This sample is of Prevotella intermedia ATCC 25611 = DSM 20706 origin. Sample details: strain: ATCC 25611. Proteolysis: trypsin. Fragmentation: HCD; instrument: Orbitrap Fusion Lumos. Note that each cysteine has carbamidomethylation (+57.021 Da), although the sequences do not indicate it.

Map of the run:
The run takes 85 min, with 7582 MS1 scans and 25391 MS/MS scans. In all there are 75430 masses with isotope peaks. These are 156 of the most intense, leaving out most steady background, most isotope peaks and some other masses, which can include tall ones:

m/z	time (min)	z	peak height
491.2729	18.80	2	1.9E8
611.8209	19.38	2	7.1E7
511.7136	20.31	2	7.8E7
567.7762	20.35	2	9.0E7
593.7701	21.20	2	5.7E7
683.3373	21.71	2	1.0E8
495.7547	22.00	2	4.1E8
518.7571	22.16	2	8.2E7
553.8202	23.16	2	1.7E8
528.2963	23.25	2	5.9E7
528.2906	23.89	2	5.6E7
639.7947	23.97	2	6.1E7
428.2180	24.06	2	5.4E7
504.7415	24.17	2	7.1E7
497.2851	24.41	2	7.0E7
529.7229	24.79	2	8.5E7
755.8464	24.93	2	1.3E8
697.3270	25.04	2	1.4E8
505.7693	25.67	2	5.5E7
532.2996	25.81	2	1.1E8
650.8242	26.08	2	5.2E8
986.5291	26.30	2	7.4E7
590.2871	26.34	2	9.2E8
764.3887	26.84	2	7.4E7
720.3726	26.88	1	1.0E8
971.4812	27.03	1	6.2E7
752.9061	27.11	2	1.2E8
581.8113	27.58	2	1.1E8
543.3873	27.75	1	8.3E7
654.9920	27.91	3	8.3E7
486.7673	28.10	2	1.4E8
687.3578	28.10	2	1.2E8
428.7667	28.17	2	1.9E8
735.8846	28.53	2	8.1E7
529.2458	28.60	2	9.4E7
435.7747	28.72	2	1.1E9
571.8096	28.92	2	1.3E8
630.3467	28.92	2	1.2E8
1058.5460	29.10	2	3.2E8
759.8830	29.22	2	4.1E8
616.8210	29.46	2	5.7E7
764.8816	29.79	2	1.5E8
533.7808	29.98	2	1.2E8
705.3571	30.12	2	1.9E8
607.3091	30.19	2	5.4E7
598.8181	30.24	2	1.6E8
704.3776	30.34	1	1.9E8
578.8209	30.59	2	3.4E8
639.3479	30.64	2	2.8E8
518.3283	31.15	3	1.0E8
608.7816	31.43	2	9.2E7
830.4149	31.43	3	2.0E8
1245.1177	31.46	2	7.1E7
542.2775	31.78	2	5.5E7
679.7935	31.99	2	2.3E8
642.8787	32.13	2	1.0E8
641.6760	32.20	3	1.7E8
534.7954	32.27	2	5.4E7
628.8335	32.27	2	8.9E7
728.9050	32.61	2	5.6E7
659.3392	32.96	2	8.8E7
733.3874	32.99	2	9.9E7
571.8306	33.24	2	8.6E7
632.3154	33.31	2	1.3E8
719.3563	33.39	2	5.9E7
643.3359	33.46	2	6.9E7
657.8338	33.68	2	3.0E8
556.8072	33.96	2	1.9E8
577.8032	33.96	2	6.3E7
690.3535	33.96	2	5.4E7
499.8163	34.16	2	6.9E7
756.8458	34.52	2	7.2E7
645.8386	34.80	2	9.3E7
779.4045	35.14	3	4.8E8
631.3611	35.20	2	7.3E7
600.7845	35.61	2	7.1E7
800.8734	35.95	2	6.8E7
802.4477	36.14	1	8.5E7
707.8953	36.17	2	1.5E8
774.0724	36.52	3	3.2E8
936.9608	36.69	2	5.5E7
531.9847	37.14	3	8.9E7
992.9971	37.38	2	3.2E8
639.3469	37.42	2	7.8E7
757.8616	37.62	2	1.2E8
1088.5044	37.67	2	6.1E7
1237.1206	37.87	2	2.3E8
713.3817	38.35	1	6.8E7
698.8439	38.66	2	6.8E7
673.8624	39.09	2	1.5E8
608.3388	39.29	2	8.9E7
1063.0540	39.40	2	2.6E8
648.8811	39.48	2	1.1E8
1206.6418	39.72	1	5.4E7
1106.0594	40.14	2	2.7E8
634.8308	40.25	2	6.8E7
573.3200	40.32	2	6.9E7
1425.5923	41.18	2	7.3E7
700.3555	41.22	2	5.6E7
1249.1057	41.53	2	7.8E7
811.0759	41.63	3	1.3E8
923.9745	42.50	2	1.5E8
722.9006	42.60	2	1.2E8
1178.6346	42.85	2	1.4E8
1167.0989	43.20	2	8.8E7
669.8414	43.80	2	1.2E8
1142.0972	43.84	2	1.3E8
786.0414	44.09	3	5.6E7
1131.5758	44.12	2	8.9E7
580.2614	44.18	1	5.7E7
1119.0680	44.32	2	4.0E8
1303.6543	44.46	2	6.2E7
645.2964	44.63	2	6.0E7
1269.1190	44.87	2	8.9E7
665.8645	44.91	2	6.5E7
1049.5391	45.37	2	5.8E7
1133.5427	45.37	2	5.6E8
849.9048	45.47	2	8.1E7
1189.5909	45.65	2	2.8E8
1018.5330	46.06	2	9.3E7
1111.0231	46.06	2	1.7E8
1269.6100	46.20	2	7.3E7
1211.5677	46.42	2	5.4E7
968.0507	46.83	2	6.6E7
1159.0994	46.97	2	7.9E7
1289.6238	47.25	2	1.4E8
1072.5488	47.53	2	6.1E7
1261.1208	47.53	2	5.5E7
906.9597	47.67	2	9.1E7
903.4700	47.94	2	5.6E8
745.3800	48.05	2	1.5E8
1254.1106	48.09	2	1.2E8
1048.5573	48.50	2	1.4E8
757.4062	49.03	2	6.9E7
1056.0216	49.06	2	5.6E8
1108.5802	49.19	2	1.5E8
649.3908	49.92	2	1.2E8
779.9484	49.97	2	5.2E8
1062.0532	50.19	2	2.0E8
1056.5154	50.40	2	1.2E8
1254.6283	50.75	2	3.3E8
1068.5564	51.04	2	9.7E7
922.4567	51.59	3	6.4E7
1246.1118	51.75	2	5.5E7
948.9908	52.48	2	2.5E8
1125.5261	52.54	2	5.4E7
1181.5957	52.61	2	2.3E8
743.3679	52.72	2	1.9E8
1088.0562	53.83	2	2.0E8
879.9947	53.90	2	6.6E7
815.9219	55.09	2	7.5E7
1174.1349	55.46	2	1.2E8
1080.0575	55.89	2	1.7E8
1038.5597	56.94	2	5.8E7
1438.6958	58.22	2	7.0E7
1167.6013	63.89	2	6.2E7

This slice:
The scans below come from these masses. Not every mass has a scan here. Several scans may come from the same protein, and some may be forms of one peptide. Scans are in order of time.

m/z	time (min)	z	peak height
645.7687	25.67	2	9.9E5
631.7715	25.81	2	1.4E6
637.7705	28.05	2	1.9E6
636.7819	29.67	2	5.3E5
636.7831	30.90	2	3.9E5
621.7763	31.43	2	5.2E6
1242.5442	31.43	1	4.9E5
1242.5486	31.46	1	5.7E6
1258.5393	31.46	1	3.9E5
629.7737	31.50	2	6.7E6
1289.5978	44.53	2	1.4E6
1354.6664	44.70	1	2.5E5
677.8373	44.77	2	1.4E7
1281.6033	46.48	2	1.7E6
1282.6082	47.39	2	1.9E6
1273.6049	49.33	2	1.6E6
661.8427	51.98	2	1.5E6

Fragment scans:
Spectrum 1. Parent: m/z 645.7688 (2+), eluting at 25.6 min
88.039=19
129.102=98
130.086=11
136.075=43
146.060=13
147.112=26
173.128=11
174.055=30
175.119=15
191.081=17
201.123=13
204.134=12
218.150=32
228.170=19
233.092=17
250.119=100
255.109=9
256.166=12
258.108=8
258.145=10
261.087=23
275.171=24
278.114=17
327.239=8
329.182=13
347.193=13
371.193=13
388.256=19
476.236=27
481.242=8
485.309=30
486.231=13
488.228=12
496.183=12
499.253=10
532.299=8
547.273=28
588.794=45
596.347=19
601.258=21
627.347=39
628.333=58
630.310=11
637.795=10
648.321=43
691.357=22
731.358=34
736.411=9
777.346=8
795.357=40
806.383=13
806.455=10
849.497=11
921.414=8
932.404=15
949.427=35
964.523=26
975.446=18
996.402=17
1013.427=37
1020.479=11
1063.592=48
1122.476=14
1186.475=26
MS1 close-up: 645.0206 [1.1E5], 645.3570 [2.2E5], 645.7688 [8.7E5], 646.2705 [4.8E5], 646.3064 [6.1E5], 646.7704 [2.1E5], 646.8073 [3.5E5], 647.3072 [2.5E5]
Leading candidate: NYW(+31.99)M(+15.99)TAEEAK
Confidence: 90%
From: ATP-dependent Clp protease proteolytic subunit (clpP, A0A1P8JMP6)
Marked peaks:
a_2 250.12
y_1-H2O 129.10
Imm-Y 136.08
y_6 648.32
y_7 795.36
y_8 1013.43
y_8-CH4SO 949.43
y_7-CH4SO 731.36
y_2 218.15
y_5 547.27
y_4 476.24
y_1 147.11
b_2-NH3 261.09
b_2 278.11
y_8-NH3 996.40
y_3-H2O 329.18
y_2-NH3 201.12
y_3 347.19
b_3 496.18
y_6-H2O 630.31
y_1-NH3 130.09
y_7-H2O 777.35

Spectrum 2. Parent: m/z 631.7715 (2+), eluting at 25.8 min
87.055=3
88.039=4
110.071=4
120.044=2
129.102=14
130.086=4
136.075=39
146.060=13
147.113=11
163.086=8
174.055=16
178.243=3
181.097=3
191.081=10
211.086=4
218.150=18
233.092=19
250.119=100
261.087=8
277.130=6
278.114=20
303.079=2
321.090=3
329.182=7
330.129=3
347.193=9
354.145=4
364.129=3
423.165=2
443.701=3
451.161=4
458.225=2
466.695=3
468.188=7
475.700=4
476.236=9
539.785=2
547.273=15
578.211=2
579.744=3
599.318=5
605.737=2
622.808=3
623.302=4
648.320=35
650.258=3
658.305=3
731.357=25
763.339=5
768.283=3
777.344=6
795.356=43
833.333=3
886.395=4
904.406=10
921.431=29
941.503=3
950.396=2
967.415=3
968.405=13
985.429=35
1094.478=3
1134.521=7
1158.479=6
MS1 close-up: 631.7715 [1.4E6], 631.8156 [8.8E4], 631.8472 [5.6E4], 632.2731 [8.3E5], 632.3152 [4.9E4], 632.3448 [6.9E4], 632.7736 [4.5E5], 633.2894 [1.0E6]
Against scan 1, the neutral mass is about 27.99 Da lighter. Shared peaks include that scan's b_2, y_1, y_2, y_3, y_4, y_5, y_6 and y_7. Shifted by that mass: scan 1's b_3 to 468.19, y_8 to 985.43.
Leading candidate: NYW(+3.99)M(+15.99)TAEEAK
Confidence: 90%
From: ATP-dependent Clp protease proteolytic subunit (clpP, A0A1P8JMP6)
Marked peaks:
a_2 250.12
y_7 795.36
Imm-Y 136.08
y_6 648.32
y_8 985.43
y_8-CH4SO 921.43
y_7-CH4SO 731.36
b_2 278.11
y_2 218.15
y_5 547.27
y_1-H2O 129.10
y_8-NH3 968.41
y_1 147.11
y_4 476.24
y_3 347.19
b_2-NH3 261.09
y_3-H2O 329.18
b_3 468.19
y_7-H2O 777.34
internal YW(+3.99) 354.15
y_1-NH3 130.09
b_3-NH3 451.16
y_8-H2O 967.42
a_1 87.06
internal AEE 330.13
y_4-H2O 458.23

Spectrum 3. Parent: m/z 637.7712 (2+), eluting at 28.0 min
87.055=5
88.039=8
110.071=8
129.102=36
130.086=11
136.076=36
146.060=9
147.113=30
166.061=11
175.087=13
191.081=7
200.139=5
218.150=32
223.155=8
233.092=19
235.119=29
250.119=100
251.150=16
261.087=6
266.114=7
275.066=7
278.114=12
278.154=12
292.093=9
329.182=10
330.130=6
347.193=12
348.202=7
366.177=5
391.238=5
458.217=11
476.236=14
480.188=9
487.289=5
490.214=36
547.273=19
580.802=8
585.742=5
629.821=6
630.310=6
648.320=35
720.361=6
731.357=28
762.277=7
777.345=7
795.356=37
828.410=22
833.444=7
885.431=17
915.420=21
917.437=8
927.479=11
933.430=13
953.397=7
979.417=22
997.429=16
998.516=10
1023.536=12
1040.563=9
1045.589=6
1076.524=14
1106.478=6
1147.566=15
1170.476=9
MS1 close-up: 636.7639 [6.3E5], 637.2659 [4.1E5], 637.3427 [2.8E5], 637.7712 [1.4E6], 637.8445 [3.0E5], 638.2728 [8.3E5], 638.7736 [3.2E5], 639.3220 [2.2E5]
Against scan 2, this peptide measures about 12.00 Da heavier. Shared peaks include that scan's b_2, y_1, y_2, y_3, y_4, y_5, y_6 and y_7. Moved by the same mass: that scan's b_3 to 480.19, y_8 to 997.43.
Leading candidate: NYW(+15.99)M(+15.99)TAEEAK
Confidence: 90%
From: ATP-dependent Clp protease proteolytic subunit (clpP, A0A1P8JMP6)
Marked peaks:
a_2 250.12
y_7 795.36
y_8-H2O++ 490.21
y_1-H2O 129.10
Imm-Y 136.08
y_6 648.32
y_2 218.15
y_1 147.11
y_7-CH4SO 731.36
y_8-H2O 979.42
y_5 547.27
y_8 997.43
y_4 476.24
y_8-CH4SO 933.43
b_2 278.11
y_3 347.19
y_1-NH3 130.09
y_3-H2O 329.18
b_3 480.19
y_7-H2O 777.35
y_6-H2O 630.31
b_2-NH3 261.09
internal AEE 330.13
y_2-H2O 200.14
a_1 87.06

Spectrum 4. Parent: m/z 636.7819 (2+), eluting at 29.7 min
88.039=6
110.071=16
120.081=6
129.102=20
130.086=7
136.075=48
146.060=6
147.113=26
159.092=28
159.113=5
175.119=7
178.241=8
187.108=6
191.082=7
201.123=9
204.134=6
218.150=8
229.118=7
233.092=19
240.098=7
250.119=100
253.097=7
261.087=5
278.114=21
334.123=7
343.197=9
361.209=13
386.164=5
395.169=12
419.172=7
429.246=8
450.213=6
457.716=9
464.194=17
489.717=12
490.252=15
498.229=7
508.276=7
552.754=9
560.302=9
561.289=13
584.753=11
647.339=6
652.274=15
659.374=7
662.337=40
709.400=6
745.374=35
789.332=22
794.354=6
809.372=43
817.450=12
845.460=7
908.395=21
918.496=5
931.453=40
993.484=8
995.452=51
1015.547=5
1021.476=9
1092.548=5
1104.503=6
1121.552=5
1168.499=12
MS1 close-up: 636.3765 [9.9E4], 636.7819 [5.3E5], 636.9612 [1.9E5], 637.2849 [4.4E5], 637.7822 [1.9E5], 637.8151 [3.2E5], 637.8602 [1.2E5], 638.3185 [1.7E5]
Relative to scan 3, this peptide measures about 1.98 Da lighter. Shared peaks include scan 3's b_2, y_1 and y_2. Moved by the same mass: that scan's y_8 to 995.45.
Leading candidate: NYWM(+15.99)TAEE(+14.02)AK
Confidence: 90%
From: ATP-dependent Clp protease proteolytic subunit (clpP, A0A1P8JMP6)
Marked peaks:
a_2 250.12
y_8 995.45
Imm-Y 136.08
y_7 809.37
y_8-CH4SO 931.45
y_6 662.34
y_7-CH4SO 745.37
Imm-W 159.09
y_1 147.11
b_2 278.11
y_1-H2O 129.10
b_3 464.19
y_4 490.25
y_3 361.21
y_5 561.29
y_8-NH3++ 489.72
y_2-NH3 201.12
y_3-H2O 343.20
y_2 218.15
y_8++ 498.23
internal WM(+15.99) 334.12
y_1-NH3 130.09
b_2-NH3 261.09

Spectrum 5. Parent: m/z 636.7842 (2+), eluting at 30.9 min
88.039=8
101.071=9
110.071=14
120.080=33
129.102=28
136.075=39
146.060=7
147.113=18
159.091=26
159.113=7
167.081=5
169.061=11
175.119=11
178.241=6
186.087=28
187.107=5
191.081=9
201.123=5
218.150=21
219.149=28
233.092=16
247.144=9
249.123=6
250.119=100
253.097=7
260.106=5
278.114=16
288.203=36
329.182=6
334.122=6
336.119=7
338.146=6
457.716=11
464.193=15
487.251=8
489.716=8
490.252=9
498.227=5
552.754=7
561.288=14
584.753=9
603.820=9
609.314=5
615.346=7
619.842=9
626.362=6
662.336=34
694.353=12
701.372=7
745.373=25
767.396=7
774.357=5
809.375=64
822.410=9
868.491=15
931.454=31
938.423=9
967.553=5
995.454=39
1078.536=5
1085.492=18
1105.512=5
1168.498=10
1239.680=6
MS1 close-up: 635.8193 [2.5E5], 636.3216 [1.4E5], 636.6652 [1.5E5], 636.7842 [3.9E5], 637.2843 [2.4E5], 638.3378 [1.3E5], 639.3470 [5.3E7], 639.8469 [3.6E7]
Same precursor as scan 4. A modification may sit on another residue here, which would move the fragments between the two sites. Shared peaks include that scan's y_1, y_2, y_4, y_5, y_6, y_7, y_8 and y_8++.
Leading candidate: NYWM(+15.99)TAE(+14.02)EAK
Confidence: 80%
Competing matches: NYWM(+15.99)TAEE(+14.02)AK (10%)
From: ATP-dependent Clp protease proteolytic subunit (clpP, A0A1P8JMP6)
Marked peaks (top candidate):
a_2 250.12
y_7 809.38
y_8 995.45
Imm-Y 136.08
y_6 662.34
y_8-CH4SO 931.45
y_1-H2O 129.10
Imm-W 159.09
y_7-CH4SO 745.37
y_2 218.15
y_1 147.11
b_2 278.11
b_3 464.19
y_5 561.29
y_4 490.25
y_8-NH3++ 489.72
internal WM(+15.99) 334.12
y_3-H2O 329.18
y_2-NH3 201.12
b_2-H2O 260.11
y_8++ 498.23

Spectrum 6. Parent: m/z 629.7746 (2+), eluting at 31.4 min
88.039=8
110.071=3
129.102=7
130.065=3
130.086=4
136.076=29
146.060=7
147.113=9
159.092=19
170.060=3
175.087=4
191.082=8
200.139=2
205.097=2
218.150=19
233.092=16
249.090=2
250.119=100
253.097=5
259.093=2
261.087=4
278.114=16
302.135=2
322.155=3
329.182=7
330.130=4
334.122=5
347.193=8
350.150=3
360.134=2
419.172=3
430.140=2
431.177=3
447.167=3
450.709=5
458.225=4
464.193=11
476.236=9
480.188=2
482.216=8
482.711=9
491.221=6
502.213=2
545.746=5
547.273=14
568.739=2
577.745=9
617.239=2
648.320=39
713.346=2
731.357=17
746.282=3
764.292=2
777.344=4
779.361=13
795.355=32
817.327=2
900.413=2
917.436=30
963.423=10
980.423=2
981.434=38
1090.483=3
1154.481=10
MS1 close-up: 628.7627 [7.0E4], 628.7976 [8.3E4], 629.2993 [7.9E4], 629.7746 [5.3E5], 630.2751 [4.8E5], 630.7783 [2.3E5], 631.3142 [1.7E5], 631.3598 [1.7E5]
Compared with scan 3, the neutral mass is about 15.99 Da lighter. The peaks in common include scan 3's b_2, y_1, y_2, y_3, y_4, y_5, y_6 and y_7. Moved by the same mass: scan 3's b_3 to 464.19, y_8 to 981.43.
Leading candidate: NYWM(+15.99)TAEEAK
Confidence: 99%
From: ATP-dependent Clp protease proteolytic subunit (clpP, A0A1P8JMP6)
Marked peaks:
a_2 250.12
y_6 648.32
y_8 981.43
y_7 795.36
y_8-CH4SO 917.44
Imm-Y 136.08
Imm-W 159.09
y_2 218.15
y_7-CH4SO 731.36
b_2 278.11
y_5 547.27
b_3 464.19
y_8-H2O 963.42
y_4 476.24
y_1 147.11
y_8-NH3++ 482.71
y_3 347.19
y_8-H2O++ 482.22
y_3-H2O 329.18
y_1-H2O 129.10
y_8++ 491.22
internal WM(+15.99) 334.12
internal AEE 330.13
y_4-H2O 458.23
y_7-H2O 777.34
b_2-NH3 261.09
y_1-NH3 130.09
internal YW-CO 322.16
internal TAEE 431.18
internal YW 350.15
b_3-NH3 447.17
internal M(+15.99)T 249.09
y_2-H2O 200.14
internal EE 259.09
internal TAE 302.14

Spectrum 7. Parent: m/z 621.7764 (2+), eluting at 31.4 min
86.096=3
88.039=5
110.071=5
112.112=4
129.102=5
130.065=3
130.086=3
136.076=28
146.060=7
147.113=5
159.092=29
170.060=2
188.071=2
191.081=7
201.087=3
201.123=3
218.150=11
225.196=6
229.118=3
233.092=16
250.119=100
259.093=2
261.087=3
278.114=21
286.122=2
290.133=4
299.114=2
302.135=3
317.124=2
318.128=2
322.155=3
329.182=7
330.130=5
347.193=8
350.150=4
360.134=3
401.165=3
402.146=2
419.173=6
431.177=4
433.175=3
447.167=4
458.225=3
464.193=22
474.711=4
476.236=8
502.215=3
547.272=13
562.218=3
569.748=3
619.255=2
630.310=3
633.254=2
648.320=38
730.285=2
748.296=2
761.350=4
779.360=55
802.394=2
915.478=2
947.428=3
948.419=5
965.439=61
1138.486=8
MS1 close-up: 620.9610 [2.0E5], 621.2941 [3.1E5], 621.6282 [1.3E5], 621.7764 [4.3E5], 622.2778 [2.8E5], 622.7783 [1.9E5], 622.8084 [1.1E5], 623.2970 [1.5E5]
Relative to scan 6, this peptide measures about 16.00 Da lighter. Recurring here: that scan's b_2, b_3, y_1, y_2, y_3, y_4, y_5 and y_6. Moved by the same mass: scan 6's y_7 to 779.36, y_8 to 965.44.
Leading candidate: NYWMTAEEAK
Confidence: 99%
From: ATP-dependent Clp protease proteolytic subunit (clpP, A0A1P8JMP6)
Marked peaks:
a_2 250.12
y_8 965.44
y_7 779.36
y_6 648.32
Imm-W 159.09
Imm-Y 136.08
b_3 464.19
b_2 278.11
y_5 547.27
y_2 218.15
y_4 476.24
y_3 347.19
y_3-H2O 329.18
internal WMT 419.17
y_1 147.11
y_1-H2O 129.10
internal AEE 330.13
y_8-NH3 948.42
internal TAEE 431.18
internal YW 350.15
y_7-H2O 761.35
y_8-NH3++ 474.71
internal WM-CO 290.13
b_3-NH3 447.17
b_2-NH3 261.09
internal YW-CO 322.16
y_8-H2O 947.43
y_2-NH3 201.12
y_6-H2O 630.31
y_4-H2O 458.23
internal MTAE 433.18
internal TAE 302.14
internal AEEA 401.17
internal AE 201.09
y_1-NH3 130.09
internal WM 318.13
internal EE 259.09

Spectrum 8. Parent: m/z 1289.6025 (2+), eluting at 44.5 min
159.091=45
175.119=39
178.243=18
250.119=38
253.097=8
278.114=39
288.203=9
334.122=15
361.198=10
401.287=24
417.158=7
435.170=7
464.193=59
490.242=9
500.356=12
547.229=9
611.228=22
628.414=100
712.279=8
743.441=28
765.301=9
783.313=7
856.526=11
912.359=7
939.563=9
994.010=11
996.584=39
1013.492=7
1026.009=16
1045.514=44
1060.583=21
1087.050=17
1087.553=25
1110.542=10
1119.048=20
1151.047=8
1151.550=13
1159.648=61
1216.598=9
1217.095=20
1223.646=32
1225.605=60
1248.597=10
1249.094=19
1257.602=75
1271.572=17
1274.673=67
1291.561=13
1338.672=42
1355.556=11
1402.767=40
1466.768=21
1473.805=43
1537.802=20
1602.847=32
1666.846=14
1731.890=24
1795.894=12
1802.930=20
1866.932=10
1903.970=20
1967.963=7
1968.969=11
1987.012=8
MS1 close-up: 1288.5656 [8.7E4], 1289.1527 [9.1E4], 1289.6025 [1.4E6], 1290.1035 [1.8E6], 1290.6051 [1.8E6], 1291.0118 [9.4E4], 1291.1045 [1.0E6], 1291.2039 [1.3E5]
Relative to scan 6, this peptide measures about 1319.66 Da heavier. Recurring here: scan 6's b_2 and b_3. Moved by the same mass: scan 6's y_1 to 1466.77 (y_12 here), y_2 to 1537.80 (y_13 here), y_3 to 1666.85 (y_14 here), y_4 to 1795.89 (y_15 here), y_5 to 1866.93 (y_16 here).
Leading candidate: NYWM(+15.99)TAEEAKDYGM(+15.99)IDQVLIR
Confidence: 99%
From: ATP-dependent Clp protease proteolytic subunit (clpP, A0A1P8JMP6)
Marked peaks:
y_5 628.41
p-CH4SO++ 1257.60
y_11-CH4SO 1274.67
y_10-CH4SO 1159.65
b_3 464.19
Imm-W 159.09
y_13-CH4SO 1473.81
y_11 1338.67
y_12-CH4SO 1402.77
y_9-CH4SO 996.58
b_2 278.11
y_1 175.12
a_2 250.12
y_10 1223.65
y_14-CH4SO 1602.85
y_6 743.44
y_15-CH4SO 1731.89
y_3 401.29
b_4 611.23
y_9 1060.58
y_12 1466.77
y_17-CH4SO 1903.97
y_16-CH4SO 1802.93
y_19-CH4SO++ 1119.05
y_13 1537.80
internal WM(+15.99) 334.12
y_14 1666.85
b_11-CH4SO 1291.56
y_19++ isotope 1151.55
y_15 1795.89
y_4 500.36
b_11 1355.56
y_17 isotope 1968.97
y_7 856.53
y_16 1866.93
y_2 288.20
b_6-H2O 765.30
b_4-CH4SO 547.23
y_8-CH4SO 939.56
b_5 712.28
y_19++ 1151.05
internal WM(+15.99)T 435.17
b_6 783.31
internal WM(+15.99)T-H2O 417.16
y_17 1967.96
b_7 912.36

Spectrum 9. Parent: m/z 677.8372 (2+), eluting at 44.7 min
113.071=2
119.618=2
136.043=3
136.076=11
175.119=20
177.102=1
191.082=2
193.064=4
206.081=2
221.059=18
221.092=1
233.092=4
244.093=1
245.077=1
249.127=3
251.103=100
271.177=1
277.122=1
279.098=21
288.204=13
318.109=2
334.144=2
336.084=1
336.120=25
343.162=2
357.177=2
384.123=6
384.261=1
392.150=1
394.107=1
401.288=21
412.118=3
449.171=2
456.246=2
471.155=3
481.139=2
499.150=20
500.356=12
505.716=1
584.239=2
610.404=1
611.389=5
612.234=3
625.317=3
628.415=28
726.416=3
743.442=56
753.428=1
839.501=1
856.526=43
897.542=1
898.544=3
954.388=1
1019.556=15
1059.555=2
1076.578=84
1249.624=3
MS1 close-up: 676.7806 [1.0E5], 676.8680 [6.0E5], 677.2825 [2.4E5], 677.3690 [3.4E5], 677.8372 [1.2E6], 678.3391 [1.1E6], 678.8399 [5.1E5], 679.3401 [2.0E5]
Against scan 8, this peptide measures about 1223.53 Da lighter. Recurring here: that scan's y_1, y_2, y_3, y_4, y_5, y_6 and y_7.
Leading candidate: DYGM(+31.99)IDQVLIR
Confidence: 90%
From: ATP-dependent Clp protease proteolytic subunit (clpP, A0A1P8JMP6)
Marked peaks:
a_2 251.10
y_9 1076.58
y_6 743.44
y_7 856.53
y_5 628.42
b_3 336.12
b_2 279.10
y_3 401.29
b_4 499.15
y_1 175.12
internal GM(+31.99) 221.06
y_8 1019.56
y_2 288.20
y_4 500.36
Imm-Y 136.08
internal YGM(+31.99) 384.12
y_5-NH3 611.39
internal GM(+31.99)-CO 193.06
a_4 471.16
y_6-NH3 726.42
b_5 612.23
internal M(+31.99)I-CO 249.13
internal GM(+31.99)ID 449.17
internal IDQV 456.25
b_4-H2O 481.14
y_9-NH3 1059.56
internal DQV 343.16
b_3-H2O 318.11
internal GM(+31.99)I 334.14
a_5 584.24
internal IDQ 357.18
y_3-NH3 384.26
internal YG 221.09
internal DQ 244.09
y_2-NH3 271.18
b_8 954.39
internal M(+31.99)ID 392.15
y_7-NH3 839.50
internal M(+31.99)I 277.12

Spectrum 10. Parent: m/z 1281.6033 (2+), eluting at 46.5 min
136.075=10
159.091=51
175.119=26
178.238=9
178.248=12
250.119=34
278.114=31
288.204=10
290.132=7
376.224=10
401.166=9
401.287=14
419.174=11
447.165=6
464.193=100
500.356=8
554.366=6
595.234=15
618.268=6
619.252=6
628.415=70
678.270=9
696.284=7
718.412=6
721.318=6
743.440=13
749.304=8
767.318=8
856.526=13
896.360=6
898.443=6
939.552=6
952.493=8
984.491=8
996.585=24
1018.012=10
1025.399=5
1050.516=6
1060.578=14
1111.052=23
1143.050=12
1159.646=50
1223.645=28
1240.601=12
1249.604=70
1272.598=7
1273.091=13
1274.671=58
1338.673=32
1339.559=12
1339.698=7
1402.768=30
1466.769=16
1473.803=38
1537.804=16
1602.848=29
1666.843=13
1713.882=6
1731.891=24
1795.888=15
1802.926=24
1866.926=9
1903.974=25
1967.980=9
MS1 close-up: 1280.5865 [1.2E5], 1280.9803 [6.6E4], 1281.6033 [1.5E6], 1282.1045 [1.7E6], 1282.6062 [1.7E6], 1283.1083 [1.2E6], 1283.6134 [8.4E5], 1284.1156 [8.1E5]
Relative to scan 8, the neutral mass is about 16.00 Da lighter. The peaks in common include that scan's y_10, y_11, y_12, y_13, y_14, y_15, y_16 and y_17. Shifted by that mass: that scan's b_4 to 595.23, b_5 to 696.28, b_6 to 767.32, b_7 to 896.36, b_11 to 1339.56.
Leading candidate: NYWMTAEEAKDYGM(+15.99)IDQVLIR
Confidence: 99%
From: ATP-dependent Clp protease proteolytic subunit (clpP, A0A1P8JMP6)
Marked peaks:
b_3 464.19
y_5 628.42
p-CH4SO++ 1249.60
y_11-CH4SO 1274.67
Imm-W 159.09
y_10-CH4SO 1159.65
y_13-CH4SO 1473.80
a_2 250.12
y_11 1338.67
b_2 278.11
y_12-CH4SO 1402.77
y_14-CH4SO 1602.85
y_10 1223.65
y_1 175.12
y_17-CH4SO 1903.97
y_16-CH4SO 1802.93
y_9-CH4SO 996.59
y_15-CH4SO 1731.89
y_19-CH4SO++ 1111.05
y_12 1466.77
y_13 1537.80
y_15 1795.89
b_4 595.23
y_9 1060.58
y_3 401.29
y_14 1666.84
p-NH3++ 1273.09
y_7 856.53
y_6 743.44
y_19++ 1143.05
b_11 1339.56
internal WMT 419.17
y_2 288.20
Imm-Y 136.08
y_16 1866.93
y_17 1967.98
internal AEEA 401.17
b_5-H2O 678.27
b_6 767.32
y_17-CH4SO++ 952.49
y_4 500.36
b_6-H2O 749.30
y_17++ 984.49
p-H2O++ 1272.60
b_5 696.28
b_3-NH3 447.17
y_15++ 898.44
b_7 896.36
b_8 1025.40

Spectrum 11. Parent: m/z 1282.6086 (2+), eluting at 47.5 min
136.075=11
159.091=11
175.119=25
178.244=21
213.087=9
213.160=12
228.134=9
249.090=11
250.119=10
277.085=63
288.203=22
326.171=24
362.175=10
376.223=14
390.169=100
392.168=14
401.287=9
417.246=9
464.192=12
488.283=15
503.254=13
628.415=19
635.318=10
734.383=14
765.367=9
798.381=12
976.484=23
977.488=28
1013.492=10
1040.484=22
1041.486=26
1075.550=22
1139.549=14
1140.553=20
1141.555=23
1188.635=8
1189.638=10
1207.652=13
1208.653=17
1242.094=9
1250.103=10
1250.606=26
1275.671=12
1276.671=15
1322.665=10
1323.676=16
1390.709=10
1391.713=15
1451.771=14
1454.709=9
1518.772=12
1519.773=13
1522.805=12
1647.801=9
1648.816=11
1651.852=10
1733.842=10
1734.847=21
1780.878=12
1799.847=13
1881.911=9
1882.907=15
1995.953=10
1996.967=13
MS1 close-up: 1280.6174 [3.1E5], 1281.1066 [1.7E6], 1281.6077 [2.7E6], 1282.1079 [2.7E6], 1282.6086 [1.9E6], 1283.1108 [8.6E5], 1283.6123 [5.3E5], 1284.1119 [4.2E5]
Leading candidate: NYWM(+15.99)TAEEAKDYGMIDQVLIR as its M+2 isotope
Confidence: 90%
From: ATP-dependent Clp protease proteolytic subunit (clpP, A0A1P8JMP6)
Marked peaks:
y_1 175.12
y_17++ 976.48
y_2 288.20
y_5 628.42
y_10 isotope 1208.65
y_11 isotope 1323.68
y_10 1207.65
b_3 464.19
Imm-W 159.09
Imm-Y 136.08
a_2 250.12
y_10-H2O 1189.64
y_11 1322.67
y_3 401.29

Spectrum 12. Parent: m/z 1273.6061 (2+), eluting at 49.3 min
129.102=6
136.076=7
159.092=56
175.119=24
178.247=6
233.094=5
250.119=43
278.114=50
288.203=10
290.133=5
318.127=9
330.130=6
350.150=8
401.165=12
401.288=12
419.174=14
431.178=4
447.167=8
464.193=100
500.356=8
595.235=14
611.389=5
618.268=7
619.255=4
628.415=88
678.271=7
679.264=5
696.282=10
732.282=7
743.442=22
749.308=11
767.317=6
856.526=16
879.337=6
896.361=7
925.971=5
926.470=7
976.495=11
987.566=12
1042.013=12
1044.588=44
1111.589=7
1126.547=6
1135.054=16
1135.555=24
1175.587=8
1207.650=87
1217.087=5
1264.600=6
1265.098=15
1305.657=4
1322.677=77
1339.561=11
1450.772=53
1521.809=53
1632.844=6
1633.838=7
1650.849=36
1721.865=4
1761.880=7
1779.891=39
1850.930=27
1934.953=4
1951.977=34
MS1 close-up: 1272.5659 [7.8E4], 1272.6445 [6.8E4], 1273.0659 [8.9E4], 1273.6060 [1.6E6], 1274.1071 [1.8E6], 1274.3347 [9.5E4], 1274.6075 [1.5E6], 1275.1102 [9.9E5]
Relative to scan 10, the neutral mass is about 15.99 Da lighter. The peaks in common include that scan's b_11, y_1, y_2, y_3, y_4, y_5, y_6 and y_7. Shifted by that mass: that scan's y_9 to 1044.59, y_10 to 1207.65, y_11 to 1322.68, y_12 to 1450.77, y_13 to 1521.81.
Leading candidate: NYWMTAEEAKDYGMIDQVLIR
Confidence: 99%
From: ATP-dependent Clp protease proteolytic subunit (clpP, A0A1P8JMP6)
Marked peaks:
b_3 464.19
y_5 628.42
y_10 1207.65
y_11 1322.68
Imm-W 159.09
y_13 1521.81
y_12 1450.77
b_2 278.11
y_9 1044.59
a_2 250.12
y_15 1779.89
y_14 1650.85
y_17 1951.98
y_16 1850.93
y_1 175.12
y_19++ isotope 1135.56
y_6 743.44
y_19++ 1135.05
y_7 856.53
p-NH3++ 1265.10
b_4 595.24
internal WMT 419.17
y_8 987.57
y_3 401.29
internal AEEA 401.17
y_18++ 1042.01
y_17++ 976.50
b_6-H2O 749.31
b_11 1339.56
b_5 696.28
y_2 288.20
internal WM 318.13
b_3-NH3 447.17
y_4 500.36
internal YW 350.15
y_15-H2O 1761.88
b_7 896.36
y_14-NH3 1633.84
b_5-H2O 678.27
y_16++ isotope 926.47
Imm-Y 136.08
b_6 767.32
p-H2O++ 1264.60
y_14-H2O 1632.84
b_7-NH3 879.34
internal AEE 330.13
y_19-NH3++ 1126.55
y_16++ 925.97
internal MT 233.09
internal WM-CO 290.13
y_5-NH3 611.39
y_11-NH3 1305.66
y_17-NH3 1934.95
internal TAEE 431.18

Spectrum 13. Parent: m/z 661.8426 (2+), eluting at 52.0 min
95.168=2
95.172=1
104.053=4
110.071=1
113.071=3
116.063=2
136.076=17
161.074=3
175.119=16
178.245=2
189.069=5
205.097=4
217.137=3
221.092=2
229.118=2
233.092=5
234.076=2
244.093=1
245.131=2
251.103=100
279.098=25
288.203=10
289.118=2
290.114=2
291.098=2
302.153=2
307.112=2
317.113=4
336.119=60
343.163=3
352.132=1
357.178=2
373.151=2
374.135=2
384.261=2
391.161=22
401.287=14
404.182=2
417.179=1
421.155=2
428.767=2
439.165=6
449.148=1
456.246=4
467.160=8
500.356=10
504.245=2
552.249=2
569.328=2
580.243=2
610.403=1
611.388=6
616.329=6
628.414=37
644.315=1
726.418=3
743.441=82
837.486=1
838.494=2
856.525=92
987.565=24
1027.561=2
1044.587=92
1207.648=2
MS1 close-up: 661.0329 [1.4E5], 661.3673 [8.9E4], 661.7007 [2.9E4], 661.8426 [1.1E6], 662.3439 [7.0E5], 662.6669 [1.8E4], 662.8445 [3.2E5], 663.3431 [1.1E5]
Against scan 9, the neutral mass is about 31.99 Da lighter. Shared peaks include that scan's b_3, y_1, y_2, y_3, y_4, y_5, y_6 and y_7. Shifted by that mass: that scan's b_4 to 467.16, b_5 to 580.24, y_8 to 987.57, y_9 to 1044.59.
Leading candidate: DYGMIDQVLIR
Confidence: 99%
From: ATP-dependent Clp protease proteolytic subunit (clpP, A0A1P8JMP6)
Marked peaks:
a_2 251.10
y_7 856.53
y_9 1044.59
y_6 743.44
b_3 336.12
y_5 628.41
b_2 279.10
y_8 987.57
Imm-Y 136.08
y_1 175.12
y_3 401.29
y_4 500.36
y_2 288.20
b_4 467.16
a_4 439.17
y_5-NH3 611.39
internal GM 189.07
Imm-M 104.05
internal IDQV 456.25
internal MI-CO 217.14
y_6-NH3 726.42
internal GM-CO 161.07
internal DQV 343.16
y_10 1207.65
internal GMI 302.15
b_5 580.24
internal YG 221.09
a_5 552.25
y_7++ 428.77
internal IDQ 357.18
internal ID 229.12
y_3-NH3 384.26
y_9-NH3 1027.56
internal MI 245.13
internal GMID 417.18
internal DQ 244.09
internal YGM 352.13
b_4-H2O 449.15

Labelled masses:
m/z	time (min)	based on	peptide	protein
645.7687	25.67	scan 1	NYW(+31.99)M(+15.99)TAEEAK	clpP
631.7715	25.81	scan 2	NYW(+3.99)M(+15.99)TAEEAK	clpP
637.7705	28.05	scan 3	NYW(+15.99)M(+15.99)TAEEAK	clpP
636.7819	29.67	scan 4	NYWM(+15.99)TAEE(+14.02)AK	clpP
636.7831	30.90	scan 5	NYWM(+15.99)TAE(+14.02)EAK (site uncertain)	clpP
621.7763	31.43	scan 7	NYWMTAEEAK	clpP
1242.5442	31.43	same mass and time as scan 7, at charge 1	NYWMTAEEAK	clpP
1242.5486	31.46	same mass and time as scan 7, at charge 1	NYWMTAEEAK	clpP
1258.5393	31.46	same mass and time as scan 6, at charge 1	NYWM(+15.99)TAEEAK	clpP
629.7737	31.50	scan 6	NYWM(+15.99)TAEEAK	clpP
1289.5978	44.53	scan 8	NYWM(+15.99)TAEEAKDYGM(+15.99)IDQVLIR	clpP
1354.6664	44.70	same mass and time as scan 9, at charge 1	DYGM(+31.99)IDQVLIR	clpP
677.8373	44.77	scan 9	DYGM(+31.99)IDQVLIR	clpP
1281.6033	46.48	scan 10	NYWMTAEEAKDYGM(+15.99)IDQVLIR	clpP
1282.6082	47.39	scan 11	NYWM(+15.99)TAEEAKDYGMIDQVLIR as its M+2 isotope	clpP
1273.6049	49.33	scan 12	NYWMTAEEAKDYGMIDQVLIR	clpP
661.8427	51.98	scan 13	DYGMIDQVLIR	clpP

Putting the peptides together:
- Scans 1, 2, 3, 4, 5, 6, 7, 8, 9, 10, 11, 12 and 13: 3 peptides of ATP-dependent Clp protease proteolytic subunit (clpP, A0A1P8JMP6). These scans cover residues 199-219 of its 221 residues.